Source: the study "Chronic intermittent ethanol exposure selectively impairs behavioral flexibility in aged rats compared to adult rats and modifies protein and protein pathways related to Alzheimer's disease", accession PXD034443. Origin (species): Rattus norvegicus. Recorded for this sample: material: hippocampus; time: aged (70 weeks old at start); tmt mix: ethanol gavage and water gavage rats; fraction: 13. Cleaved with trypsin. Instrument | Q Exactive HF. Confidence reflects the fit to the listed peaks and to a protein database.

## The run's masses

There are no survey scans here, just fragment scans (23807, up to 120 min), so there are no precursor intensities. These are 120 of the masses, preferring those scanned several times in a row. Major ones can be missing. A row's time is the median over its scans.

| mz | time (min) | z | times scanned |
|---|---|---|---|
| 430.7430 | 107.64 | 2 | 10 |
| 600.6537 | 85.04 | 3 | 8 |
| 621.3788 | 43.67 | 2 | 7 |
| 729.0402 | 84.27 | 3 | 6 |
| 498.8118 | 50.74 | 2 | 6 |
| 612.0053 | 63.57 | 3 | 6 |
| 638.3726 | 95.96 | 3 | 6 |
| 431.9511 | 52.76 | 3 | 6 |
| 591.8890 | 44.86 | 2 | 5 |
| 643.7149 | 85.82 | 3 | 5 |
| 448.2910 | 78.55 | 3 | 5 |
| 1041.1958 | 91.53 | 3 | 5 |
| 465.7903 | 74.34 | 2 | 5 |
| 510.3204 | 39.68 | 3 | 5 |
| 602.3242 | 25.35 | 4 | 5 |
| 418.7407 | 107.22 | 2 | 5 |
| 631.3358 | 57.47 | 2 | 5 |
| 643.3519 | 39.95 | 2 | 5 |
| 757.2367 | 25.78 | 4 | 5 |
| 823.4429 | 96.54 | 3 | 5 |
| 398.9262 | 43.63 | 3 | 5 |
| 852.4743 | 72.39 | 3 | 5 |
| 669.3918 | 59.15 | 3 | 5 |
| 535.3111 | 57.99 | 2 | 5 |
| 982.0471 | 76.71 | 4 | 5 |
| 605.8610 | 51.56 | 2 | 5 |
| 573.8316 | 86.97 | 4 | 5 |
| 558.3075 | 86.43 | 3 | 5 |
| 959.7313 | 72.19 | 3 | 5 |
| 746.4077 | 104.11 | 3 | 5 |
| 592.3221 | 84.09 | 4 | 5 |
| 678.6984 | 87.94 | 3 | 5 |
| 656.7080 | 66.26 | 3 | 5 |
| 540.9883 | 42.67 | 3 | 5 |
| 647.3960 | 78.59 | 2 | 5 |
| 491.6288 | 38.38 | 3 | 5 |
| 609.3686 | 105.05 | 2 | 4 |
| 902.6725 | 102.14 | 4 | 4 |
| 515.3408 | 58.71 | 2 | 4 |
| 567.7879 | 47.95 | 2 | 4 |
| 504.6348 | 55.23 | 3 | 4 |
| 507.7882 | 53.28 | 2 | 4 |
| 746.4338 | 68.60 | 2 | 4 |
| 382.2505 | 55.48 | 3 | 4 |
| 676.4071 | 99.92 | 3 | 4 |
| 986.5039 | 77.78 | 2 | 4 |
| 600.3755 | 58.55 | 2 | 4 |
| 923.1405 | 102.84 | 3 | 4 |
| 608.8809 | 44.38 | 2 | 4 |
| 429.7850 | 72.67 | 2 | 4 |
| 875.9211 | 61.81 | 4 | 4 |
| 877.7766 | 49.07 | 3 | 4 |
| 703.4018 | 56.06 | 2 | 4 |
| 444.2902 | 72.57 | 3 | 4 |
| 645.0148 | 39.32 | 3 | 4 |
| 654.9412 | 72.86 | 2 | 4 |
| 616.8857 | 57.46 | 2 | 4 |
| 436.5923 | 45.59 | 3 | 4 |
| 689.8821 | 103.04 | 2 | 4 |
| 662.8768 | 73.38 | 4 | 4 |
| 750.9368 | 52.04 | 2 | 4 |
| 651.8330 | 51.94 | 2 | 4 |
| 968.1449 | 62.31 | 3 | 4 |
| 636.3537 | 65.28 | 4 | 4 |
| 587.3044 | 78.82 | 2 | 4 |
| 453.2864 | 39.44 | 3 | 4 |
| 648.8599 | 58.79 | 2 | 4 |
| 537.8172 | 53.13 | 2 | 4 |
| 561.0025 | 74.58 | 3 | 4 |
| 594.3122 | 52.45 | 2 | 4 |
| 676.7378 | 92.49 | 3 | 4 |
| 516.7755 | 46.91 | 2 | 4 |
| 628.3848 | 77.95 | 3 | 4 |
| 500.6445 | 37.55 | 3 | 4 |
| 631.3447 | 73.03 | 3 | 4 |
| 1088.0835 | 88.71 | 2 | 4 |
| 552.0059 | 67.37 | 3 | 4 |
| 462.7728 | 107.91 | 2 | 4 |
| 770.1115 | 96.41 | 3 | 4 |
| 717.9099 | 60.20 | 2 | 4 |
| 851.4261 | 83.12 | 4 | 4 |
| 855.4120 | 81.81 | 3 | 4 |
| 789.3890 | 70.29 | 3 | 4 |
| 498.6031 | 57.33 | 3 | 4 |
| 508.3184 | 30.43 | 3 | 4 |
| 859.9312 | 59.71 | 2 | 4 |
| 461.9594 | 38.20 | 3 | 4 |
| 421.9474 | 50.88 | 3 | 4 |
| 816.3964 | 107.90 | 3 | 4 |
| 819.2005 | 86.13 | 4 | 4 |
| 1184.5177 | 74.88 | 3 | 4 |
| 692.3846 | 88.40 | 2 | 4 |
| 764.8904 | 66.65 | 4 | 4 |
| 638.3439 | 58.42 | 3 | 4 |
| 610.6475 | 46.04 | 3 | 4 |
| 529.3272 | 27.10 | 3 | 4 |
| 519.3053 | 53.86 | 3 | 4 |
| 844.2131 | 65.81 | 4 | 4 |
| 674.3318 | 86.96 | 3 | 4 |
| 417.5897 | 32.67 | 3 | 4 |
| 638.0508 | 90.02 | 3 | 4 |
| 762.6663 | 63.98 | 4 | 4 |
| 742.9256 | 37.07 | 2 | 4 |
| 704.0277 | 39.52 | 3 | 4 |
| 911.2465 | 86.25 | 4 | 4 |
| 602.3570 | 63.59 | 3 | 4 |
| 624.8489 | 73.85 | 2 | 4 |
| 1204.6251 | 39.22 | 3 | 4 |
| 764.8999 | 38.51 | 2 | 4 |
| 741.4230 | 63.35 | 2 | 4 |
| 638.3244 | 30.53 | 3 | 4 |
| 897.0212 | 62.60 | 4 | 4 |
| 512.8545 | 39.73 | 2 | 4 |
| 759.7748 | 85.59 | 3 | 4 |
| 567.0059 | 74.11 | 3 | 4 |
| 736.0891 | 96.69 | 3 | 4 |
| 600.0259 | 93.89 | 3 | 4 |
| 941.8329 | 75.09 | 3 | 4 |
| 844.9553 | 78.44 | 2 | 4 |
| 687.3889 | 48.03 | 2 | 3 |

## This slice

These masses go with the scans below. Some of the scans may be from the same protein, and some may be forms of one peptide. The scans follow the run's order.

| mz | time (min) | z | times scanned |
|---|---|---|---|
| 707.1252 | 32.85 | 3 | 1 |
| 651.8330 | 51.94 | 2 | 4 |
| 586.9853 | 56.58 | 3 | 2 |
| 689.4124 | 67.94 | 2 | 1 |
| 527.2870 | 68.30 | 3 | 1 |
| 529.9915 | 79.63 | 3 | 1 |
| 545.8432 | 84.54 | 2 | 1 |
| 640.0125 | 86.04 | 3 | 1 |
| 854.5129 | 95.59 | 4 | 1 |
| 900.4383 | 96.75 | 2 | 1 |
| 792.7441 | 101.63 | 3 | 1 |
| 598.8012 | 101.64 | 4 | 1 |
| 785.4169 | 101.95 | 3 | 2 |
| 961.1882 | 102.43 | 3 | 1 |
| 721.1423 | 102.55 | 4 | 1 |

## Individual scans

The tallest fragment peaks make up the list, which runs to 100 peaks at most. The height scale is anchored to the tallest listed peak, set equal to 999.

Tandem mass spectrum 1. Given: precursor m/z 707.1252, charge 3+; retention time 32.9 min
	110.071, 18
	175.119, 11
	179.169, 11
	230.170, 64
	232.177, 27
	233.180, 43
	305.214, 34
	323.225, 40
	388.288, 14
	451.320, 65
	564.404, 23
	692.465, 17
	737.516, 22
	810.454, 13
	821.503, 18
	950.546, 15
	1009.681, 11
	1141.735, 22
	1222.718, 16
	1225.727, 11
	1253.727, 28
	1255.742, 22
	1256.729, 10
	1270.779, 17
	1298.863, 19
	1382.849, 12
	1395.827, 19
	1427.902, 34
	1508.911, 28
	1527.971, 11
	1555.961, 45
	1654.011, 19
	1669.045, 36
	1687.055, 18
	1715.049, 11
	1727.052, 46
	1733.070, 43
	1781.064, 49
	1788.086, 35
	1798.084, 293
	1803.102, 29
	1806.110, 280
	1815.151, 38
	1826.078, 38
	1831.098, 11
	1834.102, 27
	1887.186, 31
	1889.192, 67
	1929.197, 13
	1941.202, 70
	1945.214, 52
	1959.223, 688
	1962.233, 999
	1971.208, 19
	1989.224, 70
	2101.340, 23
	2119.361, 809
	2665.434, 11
Interpreted peaks: 451.320 y1 +K[TMTpro], 564.404 y2 +L, 692.465 y3 +Q, 821.503 y4 +E, 950.546 y5 +E, 1382.849 y6 +K[TMTpro], 737.516 b1 +[TMTpro]-K[TMTpro], 1298.863 b3 +K[TMTpro]E, 1427.902 b4 +E, 1555.961 b5 +Q, 1669.045 b6 +L, 1527.971 a5, 2119.361 p, 305.214 cleaved tag
Peptide call: [TMTpro]-K[TMTpro]K[TMTpro]EEQLK[TMTpro] [0.90]
From: Splicing factor 3B, subunit 6 (Sf3b6, M0R835)

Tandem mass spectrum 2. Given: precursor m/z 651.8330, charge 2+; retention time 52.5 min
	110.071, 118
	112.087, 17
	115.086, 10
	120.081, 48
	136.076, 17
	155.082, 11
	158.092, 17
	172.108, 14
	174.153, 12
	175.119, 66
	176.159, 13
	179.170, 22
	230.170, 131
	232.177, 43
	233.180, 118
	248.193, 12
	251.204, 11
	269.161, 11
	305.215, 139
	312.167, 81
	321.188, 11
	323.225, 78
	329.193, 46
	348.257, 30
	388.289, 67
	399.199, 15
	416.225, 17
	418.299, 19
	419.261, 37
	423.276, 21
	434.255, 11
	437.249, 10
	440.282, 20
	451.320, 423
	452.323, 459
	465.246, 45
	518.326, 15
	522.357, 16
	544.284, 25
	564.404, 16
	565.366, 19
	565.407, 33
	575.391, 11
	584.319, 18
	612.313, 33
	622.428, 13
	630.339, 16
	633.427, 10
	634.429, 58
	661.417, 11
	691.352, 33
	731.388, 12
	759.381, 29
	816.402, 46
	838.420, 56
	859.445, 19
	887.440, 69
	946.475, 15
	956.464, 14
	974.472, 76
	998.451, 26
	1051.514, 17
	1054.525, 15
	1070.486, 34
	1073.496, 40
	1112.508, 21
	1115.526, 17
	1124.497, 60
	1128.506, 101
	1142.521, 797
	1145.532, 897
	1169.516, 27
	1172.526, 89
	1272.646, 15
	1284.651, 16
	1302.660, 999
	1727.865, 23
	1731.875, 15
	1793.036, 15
Interpreted peaks: 175.119 y1 +R, 329.193 y3 +PG, 416.225 y4 +S, 544.284 y6 +GA, 691.352 y7 +F, 838.420 y8 +F, 465.246 b1 +[TMTpro]-C[Carbamidomethyl], 612.313 b2 +F, 759.381 b3 +F, 816.402 b4 +G, 887.440 b5 +A, 974.472 b6 +S, 158.092 y1-NH3, 312.167 y3-NH3, 399.199 y4-NH3, 956.464 b6-H2O, 437.249 a1, 584.319 a2, 731.388 a3, 859.445 a5, 946.475 a6, 1302.660 p, 112.087 Imm-R-NH3, 120.081 Imm-F, 305.215 cleaved tag
Peptide call: [TMTpro]-C[Carbamidomethyl]FFGASPGR [0.90]
From: Protein kinase C gamma type (Prkcg, P63319)

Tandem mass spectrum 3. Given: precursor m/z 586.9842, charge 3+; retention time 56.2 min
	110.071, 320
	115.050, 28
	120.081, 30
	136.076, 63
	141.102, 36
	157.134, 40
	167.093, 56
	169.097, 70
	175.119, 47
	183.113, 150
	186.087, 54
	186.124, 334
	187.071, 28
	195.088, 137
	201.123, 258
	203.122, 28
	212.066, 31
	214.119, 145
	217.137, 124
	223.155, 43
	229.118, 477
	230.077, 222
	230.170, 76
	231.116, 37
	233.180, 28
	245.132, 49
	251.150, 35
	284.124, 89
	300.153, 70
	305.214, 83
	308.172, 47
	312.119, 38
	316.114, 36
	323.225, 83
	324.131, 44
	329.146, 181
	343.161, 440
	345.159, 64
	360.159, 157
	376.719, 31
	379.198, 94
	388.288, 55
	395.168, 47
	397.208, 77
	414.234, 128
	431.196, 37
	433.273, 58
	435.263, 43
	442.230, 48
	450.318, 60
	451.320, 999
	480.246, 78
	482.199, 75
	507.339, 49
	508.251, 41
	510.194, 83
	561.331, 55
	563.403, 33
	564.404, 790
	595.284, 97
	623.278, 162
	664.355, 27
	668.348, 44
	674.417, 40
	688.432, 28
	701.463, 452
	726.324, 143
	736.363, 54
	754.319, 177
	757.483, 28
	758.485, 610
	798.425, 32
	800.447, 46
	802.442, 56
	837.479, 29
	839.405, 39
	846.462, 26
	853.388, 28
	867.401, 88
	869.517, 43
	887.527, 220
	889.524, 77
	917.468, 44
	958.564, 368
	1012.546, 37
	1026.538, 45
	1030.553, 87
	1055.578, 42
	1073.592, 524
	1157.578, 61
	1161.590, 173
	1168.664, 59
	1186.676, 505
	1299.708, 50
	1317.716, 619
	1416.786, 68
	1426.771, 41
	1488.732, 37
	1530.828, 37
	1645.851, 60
Interpreted peaks: 451.320 y1 +K[TMTpro], 564.404 y2 +I, 701.463 y3 +H, 758.485 y4 +G, 887.527 y5 +E, 958.564 y6 +A, 1073.592 y7 +D, 1186.676 y8 +L, 1317.716 y9 +M, 1416.786 y10 +V, 1530.828 y11 +N, 1645.851 y12 +D, 229.118 b2 +LD, 343.161 b3 +N, 442.230 b4 +V, 869.517 y5-H2O, 435.263 y5-H2O 2+, 1055.578 y7-H2O, 1168.664 y8-H2O, 1299.708 y9-H2O, 668.348 b6-H2O, 201.123 a2, 414.234 a4, 167.093 internal GH-CO, 186.124 internal NV-CO, 187.071 internal DA, 195.088 internal GH, 203.122 internal VM-CO, 214.119 internal NV, 217.137 internal ML-CO, 223.155 internal HI-CO, 230.077 internal DN, 231.116 internal VM, 245.132 internal ML, 251.150 internal HI, 300.153 internal LDA, 308.172 internal GHI, 316.114 internal DAE, 324.131 internal EGH, 329.146 internal DNV, 345.159 internal NVM, 360.159 internal MLD, 395.168 internal AEGH, 431.196 internal MLDA, 110.071 Imm-H, 305.214 cleaved tag
Peptide call: LDNVMLDAEGHIK[TMTpro] [0.99]
From: Protein kinase C gamma type (Prkcg, P63319)

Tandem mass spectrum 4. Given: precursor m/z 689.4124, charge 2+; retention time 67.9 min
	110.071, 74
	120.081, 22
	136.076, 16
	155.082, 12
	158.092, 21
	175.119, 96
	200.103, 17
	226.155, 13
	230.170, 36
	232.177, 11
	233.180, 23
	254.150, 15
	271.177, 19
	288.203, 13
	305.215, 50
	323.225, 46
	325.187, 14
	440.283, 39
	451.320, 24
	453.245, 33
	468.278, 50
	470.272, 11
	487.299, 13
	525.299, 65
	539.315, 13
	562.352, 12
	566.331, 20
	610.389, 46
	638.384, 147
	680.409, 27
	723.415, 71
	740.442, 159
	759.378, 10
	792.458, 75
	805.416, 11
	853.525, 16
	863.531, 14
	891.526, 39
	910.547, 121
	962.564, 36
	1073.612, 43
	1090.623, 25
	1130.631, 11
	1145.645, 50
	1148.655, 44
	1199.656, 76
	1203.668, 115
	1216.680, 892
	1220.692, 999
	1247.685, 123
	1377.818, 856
Interpreted peaks: 175.119 y1 +R, 288.203 y2 +L, 487.299 y4 +AQ, 740.442 y7 +PGV, 853.525 y8 +L, 910.547 y9 +G, 468.278 b1 +[TMTpro]-Y, 525.299 b2 +G, 638.384 b3 +L, 792.458 b5 +PG, 891.526 b6 +V, 962.564 b7 +A, 1090.623 b8 +Q, 158.092 y1-NH3, 271.177 y2-NH3, 470.272 y4-NH3, 723.415 y7-NH3, 440.283 a1, 610.389 a3, 863.531 a6, 680.409 p-H2O 2+, 1377.818 p, 254.150 internal PGV, 325.187 internal GLPG, 453.245 internal PGVAQ, 566.331 internal PGVAQL, 136.076 Imm-Y, 305.215 cleaved tag
Peptide call: [TMTpro]-YGLPGVAQLR [0.99]
From: Endonuclease (Endog, A6JTV7)

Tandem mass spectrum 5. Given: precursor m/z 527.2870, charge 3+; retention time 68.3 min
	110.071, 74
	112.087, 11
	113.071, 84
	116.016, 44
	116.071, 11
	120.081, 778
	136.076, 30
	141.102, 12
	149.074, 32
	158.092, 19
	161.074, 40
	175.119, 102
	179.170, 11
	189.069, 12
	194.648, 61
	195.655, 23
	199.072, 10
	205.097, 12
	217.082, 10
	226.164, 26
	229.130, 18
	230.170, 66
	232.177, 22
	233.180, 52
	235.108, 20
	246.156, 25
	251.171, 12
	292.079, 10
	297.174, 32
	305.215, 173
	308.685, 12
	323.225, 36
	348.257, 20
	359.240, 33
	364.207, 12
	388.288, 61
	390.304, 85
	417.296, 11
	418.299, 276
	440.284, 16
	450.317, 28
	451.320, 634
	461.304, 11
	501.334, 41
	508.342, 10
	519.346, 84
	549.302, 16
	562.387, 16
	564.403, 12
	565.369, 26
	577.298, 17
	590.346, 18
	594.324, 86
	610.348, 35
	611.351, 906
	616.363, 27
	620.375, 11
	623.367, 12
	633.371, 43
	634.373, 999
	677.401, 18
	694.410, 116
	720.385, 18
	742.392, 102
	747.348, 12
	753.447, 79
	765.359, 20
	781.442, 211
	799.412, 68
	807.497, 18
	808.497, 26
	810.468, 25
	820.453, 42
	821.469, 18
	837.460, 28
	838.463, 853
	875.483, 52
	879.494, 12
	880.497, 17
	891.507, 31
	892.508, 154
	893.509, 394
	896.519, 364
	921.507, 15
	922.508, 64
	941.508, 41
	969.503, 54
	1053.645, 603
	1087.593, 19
Interpreted peaks: 451.320 y1 +K[TMTpro], 226.164 y1 2+, 611.351 y2 +C[Carbamidomethyl], 742.392 y3 +M, 799.412 y4 +G, 418.299 b1 +[TMTpro]-I, 519.346 b2 +T, 634.373 b3 +D, 781.442 b4 +F, 838.463 b5 +G, 969.503 b6 +M, 594.324 y2-NH3, 501.334 b2-H2O, 616.363 b3-H2O, 820.453 b5-H2O, 390.304 a1, 753.447 a4, 810.468 a5, 941.508 a6, 161.074 internal GM-CO, 189.069 internal GM, 199.072 internal TD-H2O, 205.097 internal FG, 217.082 internal TD, 292.079 internal MC[Carbamidomethyl], 120.081 Imm-F, 305.215 cleaved tag
Peptide call: [TMTpro]-ITDFGMC[Carbamidomethyl]K[TMTpro] [0.99]
From: Protein kinase C gamma type (Prkcg, P63319)

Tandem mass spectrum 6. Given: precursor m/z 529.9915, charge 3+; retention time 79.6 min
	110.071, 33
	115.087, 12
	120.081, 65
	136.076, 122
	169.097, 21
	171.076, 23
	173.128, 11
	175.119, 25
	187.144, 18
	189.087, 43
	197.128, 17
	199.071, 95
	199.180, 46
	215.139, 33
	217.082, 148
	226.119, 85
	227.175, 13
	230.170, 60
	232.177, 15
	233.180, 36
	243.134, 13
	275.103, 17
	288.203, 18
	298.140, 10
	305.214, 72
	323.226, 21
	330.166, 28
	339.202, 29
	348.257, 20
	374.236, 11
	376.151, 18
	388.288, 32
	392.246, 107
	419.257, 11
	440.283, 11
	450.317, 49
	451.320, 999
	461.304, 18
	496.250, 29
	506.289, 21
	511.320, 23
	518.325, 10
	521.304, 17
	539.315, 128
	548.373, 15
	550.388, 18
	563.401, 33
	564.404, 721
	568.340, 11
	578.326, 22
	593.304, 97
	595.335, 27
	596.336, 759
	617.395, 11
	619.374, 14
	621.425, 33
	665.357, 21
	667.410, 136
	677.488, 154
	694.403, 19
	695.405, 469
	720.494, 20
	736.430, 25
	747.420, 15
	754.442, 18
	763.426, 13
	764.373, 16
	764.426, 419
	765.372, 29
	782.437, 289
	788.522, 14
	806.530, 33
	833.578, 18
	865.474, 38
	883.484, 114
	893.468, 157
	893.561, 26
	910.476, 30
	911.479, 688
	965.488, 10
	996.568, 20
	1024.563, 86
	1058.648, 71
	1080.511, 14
Interpreted peaks: 451.320 y1 +K[TMTpro], 564.404 y2 +L, 677.488 y3 +L, 806.530 y4 +E, 893.561 y5 +S, 392.246 b1 +[TMTpro]-S, 539.315 b2 +F, 596.336 b3 +G, 695.405 b4 +V, 782.437 b5 +S, 911.479 b6 +E, 1024.563 b7 +L, 788.522 y4-H2O, 521.304 b2-H2O, 578.326 b3-H2O, 764.426 b5-H2O, 893.468 b6-H2O, 511.320 a2, 568.340 a3, 667.410 a4, 754.442 a5, 883.484 a6, 996.568 a7, 189.087 internal SE-CO, 199.071 internal SE-H2O, 199.180 internal LL-CO, 215.139 internal EL-CO, 217.082 internal SE, 227.175 internal LL, 243.134 internal EL, 330.166 internal SEL, 120.081 Imm-F, 305.214 cleaved tag
Peptide call: [TMTpro]-SFGVSELLK[TMTpro] [0.99]
From: Protein kinase C gamma type (Prkcg, P63319)

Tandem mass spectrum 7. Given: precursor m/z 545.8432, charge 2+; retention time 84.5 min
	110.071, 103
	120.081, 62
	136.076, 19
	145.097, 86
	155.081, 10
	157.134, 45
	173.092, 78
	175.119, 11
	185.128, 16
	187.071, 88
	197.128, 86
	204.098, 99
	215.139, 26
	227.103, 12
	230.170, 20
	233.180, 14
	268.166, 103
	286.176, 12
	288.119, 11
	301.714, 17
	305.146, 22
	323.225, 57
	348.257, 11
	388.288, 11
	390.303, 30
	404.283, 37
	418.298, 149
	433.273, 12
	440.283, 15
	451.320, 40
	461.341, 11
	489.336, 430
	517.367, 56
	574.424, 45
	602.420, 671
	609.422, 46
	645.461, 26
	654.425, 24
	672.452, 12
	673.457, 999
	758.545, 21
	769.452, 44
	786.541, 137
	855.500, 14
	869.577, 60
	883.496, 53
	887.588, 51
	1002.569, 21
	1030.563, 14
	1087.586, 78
Interpreted peaks: 204.098 y2 +AN, 305.146 y3 +T, 418.298 b1 +[TMTpro]-L, 489.336 b2 +A, 602.420 b3 +I, 673.457 b4 +A, 786.541 b5 +I, 887.588 b6 +T, 187.071 y2-NH3, 288.119 y3-NH3, 869.577 b6-H2O, 390.303 a1, 461.341 a2, 574.424 a3, 645.461 a4, 758.545 a5, 145.097 internal TA-CO, 155.081 internal TA-H2O, 157.134 internal AI-CO, 173.092 internal TA, 185.128 internal AI, 197.128 internal IT-H2O, 215.139 internal IT, 268.166 internal AIT-H2O, 286.176 internal AIT
Peptide call: [TMTpro]-LAIAITAN [0.99]
From: F-actin monooxygenase (Mical3, A0A8I6A4K7)

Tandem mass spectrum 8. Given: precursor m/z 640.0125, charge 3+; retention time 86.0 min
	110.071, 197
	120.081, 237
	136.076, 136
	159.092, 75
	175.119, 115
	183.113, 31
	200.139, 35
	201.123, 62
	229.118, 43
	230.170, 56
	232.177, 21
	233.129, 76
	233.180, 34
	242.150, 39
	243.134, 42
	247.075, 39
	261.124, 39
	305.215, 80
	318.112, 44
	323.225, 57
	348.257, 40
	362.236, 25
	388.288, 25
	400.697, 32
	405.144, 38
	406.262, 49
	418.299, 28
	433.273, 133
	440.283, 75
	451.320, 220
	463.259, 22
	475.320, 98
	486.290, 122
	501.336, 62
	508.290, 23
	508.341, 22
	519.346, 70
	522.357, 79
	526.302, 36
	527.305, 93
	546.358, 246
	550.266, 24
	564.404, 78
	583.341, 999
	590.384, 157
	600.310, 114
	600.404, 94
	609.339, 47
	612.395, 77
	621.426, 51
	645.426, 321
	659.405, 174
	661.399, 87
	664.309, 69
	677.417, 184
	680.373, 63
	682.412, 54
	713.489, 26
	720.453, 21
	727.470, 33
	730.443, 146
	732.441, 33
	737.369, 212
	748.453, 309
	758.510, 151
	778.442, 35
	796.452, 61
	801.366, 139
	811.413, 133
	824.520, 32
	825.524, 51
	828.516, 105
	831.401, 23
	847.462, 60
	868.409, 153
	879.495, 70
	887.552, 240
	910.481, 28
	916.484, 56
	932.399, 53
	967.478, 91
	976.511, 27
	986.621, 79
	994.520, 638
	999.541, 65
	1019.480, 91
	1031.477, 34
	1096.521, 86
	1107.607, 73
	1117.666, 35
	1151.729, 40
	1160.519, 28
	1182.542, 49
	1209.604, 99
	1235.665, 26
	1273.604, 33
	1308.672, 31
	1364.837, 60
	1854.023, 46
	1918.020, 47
Interpreted peaks: 175.119 y1 +R, 550.266 y4 +LM[Oxidation]D, 664.309 y5 +N, 801.366 y6 +H, 932.399 y7 +M, 1031.477 y8 +V, 1160.519 y9 +E, 1273.604 y10 +L, 433.273 b1 +[TMTpro]-Q, 546.358 b2 +L, 645.426 b3 +V, 758.510 b4 +L, 887.552 b5 +E, 986.621 b6 +V, 1117.666 b7 +M, 600.310 y5-CH4SO, 737.369 y6-CH4SO, 868.409 y7-CH4SO, 967.478 y8-CH4SO, 1096.521 y9-CH4SO, 1209.604 y10-CH4SO, 1308.672 y11-CH4SO, 1918.020 p, 110.071 Imm-H, 305.215 cleaved tag
Peptide call: [TMTpro]-QLVLEVMHNLM[Oxidation]DR [0.99]
From: EFR3 homolog A (Efr3a, A0ABK0LXL3)

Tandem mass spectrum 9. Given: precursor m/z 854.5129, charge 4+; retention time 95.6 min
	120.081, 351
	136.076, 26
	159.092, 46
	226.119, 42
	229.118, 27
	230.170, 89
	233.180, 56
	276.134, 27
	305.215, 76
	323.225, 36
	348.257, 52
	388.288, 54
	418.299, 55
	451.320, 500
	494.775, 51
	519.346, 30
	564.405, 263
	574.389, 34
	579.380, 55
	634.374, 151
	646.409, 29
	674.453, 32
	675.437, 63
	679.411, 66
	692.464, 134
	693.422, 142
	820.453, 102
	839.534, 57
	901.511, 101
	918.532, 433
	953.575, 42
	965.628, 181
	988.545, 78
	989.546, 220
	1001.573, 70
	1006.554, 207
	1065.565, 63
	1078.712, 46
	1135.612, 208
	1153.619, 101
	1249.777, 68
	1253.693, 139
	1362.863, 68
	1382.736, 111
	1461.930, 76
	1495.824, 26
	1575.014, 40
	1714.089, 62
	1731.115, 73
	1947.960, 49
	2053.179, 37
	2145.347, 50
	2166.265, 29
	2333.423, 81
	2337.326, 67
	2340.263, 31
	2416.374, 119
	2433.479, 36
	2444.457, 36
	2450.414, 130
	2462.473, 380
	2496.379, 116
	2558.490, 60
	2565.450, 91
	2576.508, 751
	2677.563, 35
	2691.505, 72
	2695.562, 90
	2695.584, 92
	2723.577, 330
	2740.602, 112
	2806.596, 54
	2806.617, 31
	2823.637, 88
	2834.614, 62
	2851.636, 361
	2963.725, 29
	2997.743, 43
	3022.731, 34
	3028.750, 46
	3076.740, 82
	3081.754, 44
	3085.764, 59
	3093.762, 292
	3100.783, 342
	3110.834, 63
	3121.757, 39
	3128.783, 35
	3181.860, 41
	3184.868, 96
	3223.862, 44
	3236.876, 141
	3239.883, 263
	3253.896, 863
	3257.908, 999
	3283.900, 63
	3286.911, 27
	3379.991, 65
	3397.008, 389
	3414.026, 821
Interpreted peaks: 451.320 y1 +K[TMTpro], 564.405 y2 +I, 692.464 y3 +Q, 839.534 y4 +F, 953.575 y5 +N, 2053.179 y15, 2166.265 y16 +L, 2337.326 y18 +GN, 2450.414 y19 +L, 2565.450 y20 +D, 2997.743 y21 +K[TMTpro], 418.299 b1 +[TMTpro]-L, 965.628 b3 +K[TMTpro]D, 1078.712 b4 +L, 1249.777 b6 +GN, 1362.863 b7 +L, 1461.930 b8 +V, 1575.014 b9 +L, 1731.115 b10 +R, 2145.347 b14, 2333.423 b16 +ST, 2462.473 b17 +E, 2576.508 b18 +N, 2723.577 b19 +F, 2851.636 b20 +Q, 674.453 y3-H2O, 675.437 y3-NH3, 1714.089 b10-NH3, 2444.457 b17-H2O, 2558.490 b18-H2O, 2834.614 b20-NH3, 2695.584 a19, 2823.637 a20, 120.081 Imm-F, 305.215 cleaved tag
Peptide call: [TMTpro]-LK[TMTpro]DLGNLVLRPFGLSTENFQIK[TMTpro] [0.99]
From: Tetratricopeptide repeat protein 1 (Ttc1, F7ER79)
Another precursor seems to contribute: [TMTpro]-TIDWVSFVEIM[Oxidation]PQNQK[TMTpro] (3+), giving 519.346 b2, 579.380 y2, 634.374 b3, 693.422 y3, 820.453 b4, 918.532 y5, 1006.554 b6, 1065.565 y6, 1153.619 b7

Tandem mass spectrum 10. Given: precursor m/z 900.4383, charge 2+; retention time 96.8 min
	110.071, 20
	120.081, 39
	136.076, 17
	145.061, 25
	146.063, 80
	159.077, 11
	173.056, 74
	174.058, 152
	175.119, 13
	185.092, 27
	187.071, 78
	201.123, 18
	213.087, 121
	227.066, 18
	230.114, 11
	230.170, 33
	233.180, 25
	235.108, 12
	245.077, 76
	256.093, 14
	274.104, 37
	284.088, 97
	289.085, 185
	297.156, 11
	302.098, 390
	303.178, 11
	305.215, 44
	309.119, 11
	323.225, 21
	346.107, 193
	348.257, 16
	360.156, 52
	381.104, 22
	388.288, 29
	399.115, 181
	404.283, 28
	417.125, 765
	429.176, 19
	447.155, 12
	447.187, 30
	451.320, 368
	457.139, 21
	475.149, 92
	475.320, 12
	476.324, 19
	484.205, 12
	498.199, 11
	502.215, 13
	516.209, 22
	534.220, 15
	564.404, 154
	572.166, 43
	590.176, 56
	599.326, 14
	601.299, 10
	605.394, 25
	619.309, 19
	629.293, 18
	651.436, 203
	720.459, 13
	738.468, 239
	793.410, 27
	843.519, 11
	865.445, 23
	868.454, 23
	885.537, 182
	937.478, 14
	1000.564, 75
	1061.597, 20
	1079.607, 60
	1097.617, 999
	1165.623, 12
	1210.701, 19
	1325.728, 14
Interpreted peaks: 451.320 y1 +K[TMTpro], 564.404 y2 +L, 651.436 y3 +S, 738.468 y4 +S, 885.537 y5 +F, 1000.564 y6 +D, 1097.617 y7 +P, 1210.701 y8 +I, 1325.728 y9 +D, 174.058 b1 +[Acetyl]-M, 289.085 b2 +D, 346.107 b3 +G, 475.149 b4 +E, 590.176 b5 +D, 720.459 y4-H2O, 1079.607 y7-H2O, 457.139 b4-H2O, 572.166 b5-H2O, 146.063 a1, 447.155 a4, 145.061 internal DG-CO, 159.077 internal GE-CO, 173.056 internal DG, 185.092 internal PD-CO, 187.071 internal GE, 201.123 internal SL, 213.087 internal PD, 227.066 internal ED-H2O, 235.108 internal FS, 245.077 internal ED, 284.088 internal DGE-H2O, 302.098 internal DGE, 360.156 internal PDF, 417.125 internal DGED, 447.187 internal PDFS, 534.220 internal PDFSS, 120.081 Imm-F, 305.215 cleaved tag
Peptide call: [Acetyl]-MDGEDIPDFSSLK[TMTpro] [0.99]
From: Nuclear distribution protein nudE-like 1 (Ndel1, Q78PB6)

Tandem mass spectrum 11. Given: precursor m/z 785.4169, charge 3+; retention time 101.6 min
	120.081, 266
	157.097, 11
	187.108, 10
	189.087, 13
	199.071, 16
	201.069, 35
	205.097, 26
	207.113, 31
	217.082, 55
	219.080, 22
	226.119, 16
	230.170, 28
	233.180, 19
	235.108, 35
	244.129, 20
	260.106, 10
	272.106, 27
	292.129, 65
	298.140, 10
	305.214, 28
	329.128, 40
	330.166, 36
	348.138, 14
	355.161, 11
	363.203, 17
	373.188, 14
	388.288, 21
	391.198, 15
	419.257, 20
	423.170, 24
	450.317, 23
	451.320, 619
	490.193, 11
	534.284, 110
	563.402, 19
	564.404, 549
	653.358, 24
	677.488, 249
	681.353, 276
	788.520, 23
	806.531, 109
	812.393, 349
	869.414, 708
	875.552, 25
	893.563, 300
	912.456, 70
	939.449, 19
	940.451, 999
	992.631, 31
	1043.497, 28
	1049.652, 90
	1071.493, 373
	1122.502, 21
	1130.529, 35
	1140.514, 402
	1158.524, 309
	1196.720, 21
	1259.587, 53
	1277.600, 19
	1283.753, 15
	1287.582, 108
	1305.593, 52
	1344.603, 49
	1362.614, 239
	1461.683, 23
Compared with scan 6, the neutral mass is about 766.28 Da heavier. Recurring here: scan 6's y1, y2, y3, y4 and y5. Shifted by that mass: scan 6's b1 to 1158.524 (b8 here), b2 to 1305.593 (b9 here), b3 to 1362.614 (b10 here), b4 to 1461.683 (b11 here).
Interpreted peaks: 451.320 y1 +K[TMTpro], 564.404 y2 +L, 677.488 y3 +L, 806.531 y4 +E, 893.563 y5 +S, 992.631 y6 +V, 1049.652 y7 +G, 1196.720 y8 +F, 1283.753 y9 +S, 419.257 b1 +[TMTpro]-N, 534.284 b2 +D, 681.353 b3 +F, 812.393 b4 +M, 869.414 b5 +G, 940.451 b6 +A, 1071.493 b7 +M, 1158.524 b8 +S, 1305.593 b9 +F, 1362.614 b10 +G, 1461.683 b11 +V, 788.520 y4-H2O, 875.552 y5-H2O, 1140.514 b8-H2O, 1287.582 b9-H2O, 1344.603 b10-H2O, 653.358 a3, 912.456 a6, 1043.497 a7, 1130.529 a8, 1277.600 a9, 157.097 internal GV, 187.108 internal VS, 189.087 internal SE-CO, 199.071 internal SE-H2O, 201.069 internal MS-H2O, 205.097 internal FG, 207.113 internal SF-CO, 217.082 internal SE, 219.080 internal MS, 226.119 internal GVS-H2O, 235.108 internal SF, 244.129 internal GVS, 260.106 internal MGA, 292.129 internal SFG, 330.166 internal SEL, 391.198 internal SFGV, 423.170 internal MSFG, 120.081 Imm-F, 305.214 cleaved tag
Peptide call: [TMTpro]-NDFMGAMSFGVSELLK[TMTpro] [0.99]
From: Protein kinase C gamma type (Prkcg, P63319)

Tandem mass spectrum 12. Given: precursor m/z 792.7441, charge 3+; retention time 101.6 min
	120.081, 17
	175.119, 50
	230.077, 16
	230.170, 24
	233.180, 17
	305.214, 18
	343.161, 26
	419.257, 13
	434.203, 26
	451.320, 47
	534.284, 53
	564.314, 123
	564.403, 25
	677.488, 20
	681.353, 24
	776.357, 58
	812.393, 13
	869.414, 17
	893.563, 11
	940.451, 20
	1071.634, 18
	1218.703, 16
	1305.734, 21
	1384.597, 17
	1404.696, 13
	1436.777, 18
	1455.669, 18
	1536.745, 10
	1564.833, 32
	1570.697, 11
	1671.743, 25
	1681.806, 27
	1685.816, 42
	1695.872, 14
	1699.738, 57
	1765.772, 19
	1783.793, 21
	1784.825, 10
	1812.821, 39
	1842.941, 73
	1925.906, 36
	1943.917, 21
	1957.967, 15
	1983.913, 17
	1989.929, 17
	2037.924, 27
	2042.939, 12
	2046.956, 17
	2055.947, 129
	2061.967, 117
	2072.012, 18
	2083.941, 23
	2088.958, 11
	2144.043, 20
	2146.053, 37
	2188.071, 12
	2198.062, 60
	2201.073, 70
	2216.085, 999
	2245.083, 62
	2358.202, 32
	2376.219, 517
Interpreted peaks: -
Peptide call: no confident match

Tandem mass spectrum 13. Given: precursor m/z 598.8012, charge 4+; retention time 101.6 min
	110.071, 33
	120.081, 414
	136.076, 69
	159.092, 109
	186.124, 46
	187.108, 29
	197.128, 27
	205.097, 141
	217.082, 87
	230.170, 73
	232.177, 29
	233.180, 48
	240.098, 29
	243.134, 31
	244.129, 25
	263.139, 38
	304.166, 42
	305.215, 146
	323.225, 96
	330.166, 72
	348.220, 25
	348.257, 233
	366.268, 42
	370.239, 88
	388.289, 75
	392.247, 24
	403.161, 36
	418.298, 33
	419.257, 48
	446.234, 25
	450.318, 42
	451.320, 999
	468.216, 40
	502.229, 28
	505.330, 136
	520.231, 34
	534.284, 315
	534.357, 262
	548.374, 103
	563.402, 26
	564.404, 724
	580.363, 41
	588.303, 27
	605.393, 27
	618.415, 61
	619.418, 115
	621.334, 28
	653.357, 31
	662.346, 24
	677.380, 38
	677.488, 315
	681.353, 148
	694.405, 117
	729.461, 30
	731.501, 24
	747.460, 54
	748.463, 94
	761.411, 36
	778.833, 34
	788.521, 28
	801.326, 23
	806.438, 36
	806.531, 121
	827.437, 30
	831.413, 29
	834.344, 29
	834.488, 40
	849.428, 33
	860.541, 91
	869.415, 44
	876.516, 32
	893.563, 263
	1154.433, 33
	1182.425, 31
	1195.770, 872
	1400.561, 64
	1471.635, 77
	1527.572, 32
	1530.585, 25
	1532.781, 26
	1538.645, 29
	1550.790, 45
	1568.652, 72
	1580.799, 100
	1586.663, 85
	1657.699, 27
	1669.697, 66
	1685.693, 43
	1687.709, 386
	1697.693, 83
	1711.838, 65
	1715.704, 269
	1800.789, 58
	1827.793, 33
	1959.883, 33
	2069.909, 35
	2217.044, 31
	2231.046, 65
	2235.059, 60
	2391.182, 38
Interpreted peaks: -
Peptide call: none found

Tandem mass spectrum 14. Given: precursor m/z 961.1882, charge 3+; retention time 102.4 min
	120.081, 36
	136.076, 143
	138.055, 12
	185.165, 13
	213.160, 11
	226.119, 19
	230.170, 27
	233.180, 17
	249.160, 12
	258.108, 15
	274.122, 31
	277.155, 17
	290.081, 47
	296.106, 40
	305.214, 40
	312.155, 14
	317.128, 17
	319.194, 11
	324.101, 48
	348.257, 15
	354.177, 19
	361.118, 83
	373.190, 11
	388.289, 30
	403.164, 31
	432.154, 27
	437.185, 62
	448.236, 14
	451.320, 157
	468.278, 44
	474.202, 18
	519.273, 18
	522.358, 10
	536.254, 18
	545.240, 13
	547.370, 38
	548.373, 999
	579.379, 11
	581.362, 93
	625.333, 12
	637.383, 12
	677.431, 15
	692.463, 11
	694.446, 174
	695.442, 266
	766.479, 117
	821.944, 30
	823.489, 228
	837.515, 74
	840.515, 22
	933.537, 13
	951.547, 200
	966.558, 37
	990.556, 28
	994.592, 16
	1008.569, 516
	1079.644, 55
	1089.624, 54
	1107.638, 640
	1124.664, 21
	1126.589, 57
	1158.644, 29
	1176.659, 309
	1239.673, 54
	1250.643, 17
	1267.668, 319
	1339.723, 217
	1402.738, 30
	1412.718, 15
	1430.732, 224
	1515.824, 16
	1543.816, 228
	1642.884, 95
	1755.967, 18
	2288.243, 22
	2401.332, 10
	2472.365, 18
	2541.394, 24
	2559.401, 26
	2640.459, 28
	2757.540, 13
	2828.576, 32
Interpreted peaks: 451.320 y1 +K[TMTpro], 548.373 y2 +P, 695.442 y3 +F, 766.479 y4 +A, 837.515 y5 +A, 966.558 y6 +E, 1126.589 y7 +C[Carbamidomethyl], 1239.673 y8 +L, 468.278 b1 +[TMTpro]-Y, 581.362 b2 +I, 694.446 b3 +I, 823.489 b4 +E, 951.547 b5 +Q, 1008.569 b6 +G, 1107.638 b7 +V, 1267.668 b8 +C[Carbamidomethyl], 1430.732 b9 +Y, 1543.816 b10 +L, 1642.884 b11 +V, 1755.967 b12 +L, 677.431 y3-H2O, 933.537 b5-H2O, 990.556 b6-H2O, 1089.624 b7-H2O, 1250.643 b8-NH3, 1412.718 b9-H2O, 1079.644 a7, 1402.738 a9, 1515.824 a10, 185.165 internal LV-CO, 213.160 internal LV, 249.160 internal YL-CO, 258.108 internal EQ, 274.122 internal LC[Carbamidomethyl], 277.155 internal YL, 290.081 internal C[Carbamidomethyl]E, 296.106 internal C[Carbamidomethyl]Y-CO, 317.128 internal GVC[Carbamidomethyl], 324.101 internal C[Carbamidomethyl]Y, 361.118 internal C[Carbamidomethyl]EA, 373.190 internal VLC[Carbamidomethyl], 403.164 internal LC[Carbamidomethyl]E, 432.154 internal C[Carbamidomethyl]EAA, 437.185 internal C[Carbamidomethyl]YL, 474.202 internal LC[Carbamidomethyl]EA, 536.254 internal VC[Carbamidomethyl]YL, 120.081 Imm-F, 136.076 Imm-Y, 305.214 cleaved tag
Peptide call: [TMTpro]-YIIEQGVC[Carbamidomethyl]YLVLC[Carbamidomethyl]EAAFPK[TMTpro] [0.99]
From: Vesicle-trafficking protein SEC22b (Sec22b, Q4KM74)

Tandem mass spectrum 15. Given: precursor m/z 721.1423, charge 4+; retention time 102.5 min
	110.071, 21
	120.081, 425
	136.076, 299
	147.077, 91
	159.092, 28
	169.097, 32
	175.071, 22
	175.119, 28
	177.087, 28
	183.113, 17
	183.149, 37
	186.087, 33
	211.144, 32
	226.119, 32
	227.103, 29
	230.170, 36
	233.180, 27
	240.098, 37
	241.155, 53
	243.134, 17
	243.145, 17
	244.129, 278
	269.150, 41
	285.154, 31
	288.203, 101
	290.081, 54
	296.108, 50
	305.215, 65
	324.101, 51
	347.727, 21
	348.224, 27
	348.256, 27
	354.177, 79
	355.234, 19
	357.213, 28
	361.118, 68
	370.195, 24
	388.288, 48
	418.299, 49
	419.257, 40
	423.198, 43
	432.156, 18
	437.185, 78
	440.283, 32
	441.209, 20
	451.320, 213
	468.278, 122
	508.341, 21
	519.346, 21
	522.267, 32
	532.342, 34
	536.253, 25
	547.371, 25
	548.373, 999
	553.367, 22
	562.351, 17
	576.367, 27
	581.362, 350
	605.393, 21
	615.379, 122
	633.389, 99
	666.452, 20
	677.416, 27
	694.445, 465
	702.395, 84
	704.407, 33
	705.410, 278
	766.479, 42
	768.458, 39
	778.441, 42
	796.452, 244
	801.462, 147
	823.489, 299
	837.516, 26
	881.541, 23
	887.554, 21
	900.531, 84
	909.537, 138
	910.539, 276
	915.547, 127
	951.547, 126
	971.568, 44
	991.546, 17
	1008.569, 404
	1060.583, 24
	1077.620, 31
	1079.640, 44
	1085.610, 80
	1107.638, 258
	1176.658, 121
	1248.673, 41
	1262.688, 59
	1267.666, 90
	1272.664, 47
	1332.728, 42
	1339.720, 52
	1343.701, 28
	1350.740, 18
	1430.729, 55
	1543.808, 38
Same neutral mass as scan 14, at another charge and at about the same time. Shared peaks include that scan's b7, b8, b9, b10, y1, y2, y4 and y5.
Interpreted peaks: 451.320 y1 +K[TMTpro], 548.373 y2 +P, 348.224 y3 2+ +F, 766.479 y4 +A, 837.516 y5 +A, 419.257 y5 2+, 468.278 b1 +[TMTpro]-Y, 581.362 b2 +I, 694.445 b3 +I, 823.489 b4 +E, 951.547 b5 +Q, 1008.569 b6 +G, 1107.638 b7 +V, 1267.666 b8 +C[Carbamidomethyl], 1430.729 b9 +Y, 1543.808 b10 +L, 991.546 b6-NH3, 440.283 a1, 553.367 a2, 666.452 a3, 1079.640 a7, 186.087 internal QG, 243.134 internal IE, 285.154 internal QGV, 290.081 internal C[Carbamidomethyl]E, 296.108 internal C[Carbamidomethyl]Y-CO, 324.101 internal C[Carbamidomethyl]Y, 361.118 internal C[Carbamidomethyl]EA, 432.156 internal C[Carbamidomethyl]EAA, 437.185 internal C[Carbamidomethyl]YL, 536.253 internal VC[Carbamidomethyl]YL, 120.081 Imm-F, 136.076 Imm-Y, 305.215 cleaved tag
Peptide call: [TMTpro]-YIIEQGVC[Carbamidomethyl]YLVLC[Carbamidomethyl]EAAFPK[TMTpro] [0.99]
From: Vesicle-trafficking protein SEC22b (Sec22b, Q4KM74)

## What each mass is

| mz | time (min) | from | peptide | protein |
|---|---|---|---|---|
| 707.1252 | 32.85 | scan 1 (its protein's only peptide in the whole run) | [TMTpro]-K[TMTpro]K[TMTpro]EEQLK[TMTpro] | Sf3b6 (rests on one peptide) |
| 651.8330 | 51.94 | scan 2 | [TMTpro]-C[Carbamidomethyl]FFGASPGR | Prkcg |
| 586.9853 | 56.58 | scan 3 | LDNVMLDAEGHIK[TMTpro] | Prkcg |
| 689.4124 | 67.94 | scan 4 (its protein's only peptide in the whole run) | [TMTpro]-YGLPGVAQLR | Endog (rests on one peptide) |
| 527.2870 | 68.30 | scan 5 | [TMTpro]-ITDFGMC[Carbamidomethyl]K[TMTpro] | Prkcg |
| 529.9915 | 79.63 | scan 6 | [TMTpro]-SFGVSELLK[TMTpro] | Prkcg |
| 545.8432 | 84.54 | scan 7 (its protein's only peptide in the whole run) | [TMTpro]-LAIAITAN | Mical3 (rests on one peptide) |
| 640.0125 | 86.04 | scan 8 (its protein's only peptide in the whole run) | [TMTpro]-QLVLEVMHNLM[Oxidation]DR | Efr3a (rests on one peptide) |
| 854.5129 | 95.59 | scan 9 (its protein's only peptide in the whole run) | [TMTpro]-LK[TMTpro]DLGNLVLRPFGLSTENFQIK[TMTpro] | Ttc1 (rests on one peptide) |
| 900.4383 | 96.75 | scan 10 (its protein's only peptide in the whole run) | [Acetyl]-MDGEDIPDFSSLK[TMTpro] | Ndel1 (rests on one peptide) |
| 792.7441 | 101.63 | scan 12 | unlabelled | - |
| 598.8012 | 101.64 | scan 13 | unlabelled | - |
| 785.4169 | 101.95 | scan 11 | [TMTpro]-NDFMGAMSFGVSELLK[TMTpro] | Prkcg |
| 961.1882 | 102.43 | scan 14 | [TMTpro]-YIIEQGVC[Carbamidomethyl]YLVLC[Carbamidomethyl]EAAFPK[TMTpro] | Sec22b |
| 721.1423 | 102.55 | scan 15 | [TMTpro]-YIIEQGVC[Carbamidomethyl]YLVLC[Carbamidomethyl]EAAFPK[TMTpro] | Sec22b |

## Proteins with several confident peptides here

- Scans 2, 3, 5, 6 and 11: 5 peptides of Protein kinase C gamma type (Prkcg, P63319). These scans cover residues 253-268, 337-345 and 483-503 of its 697 residues.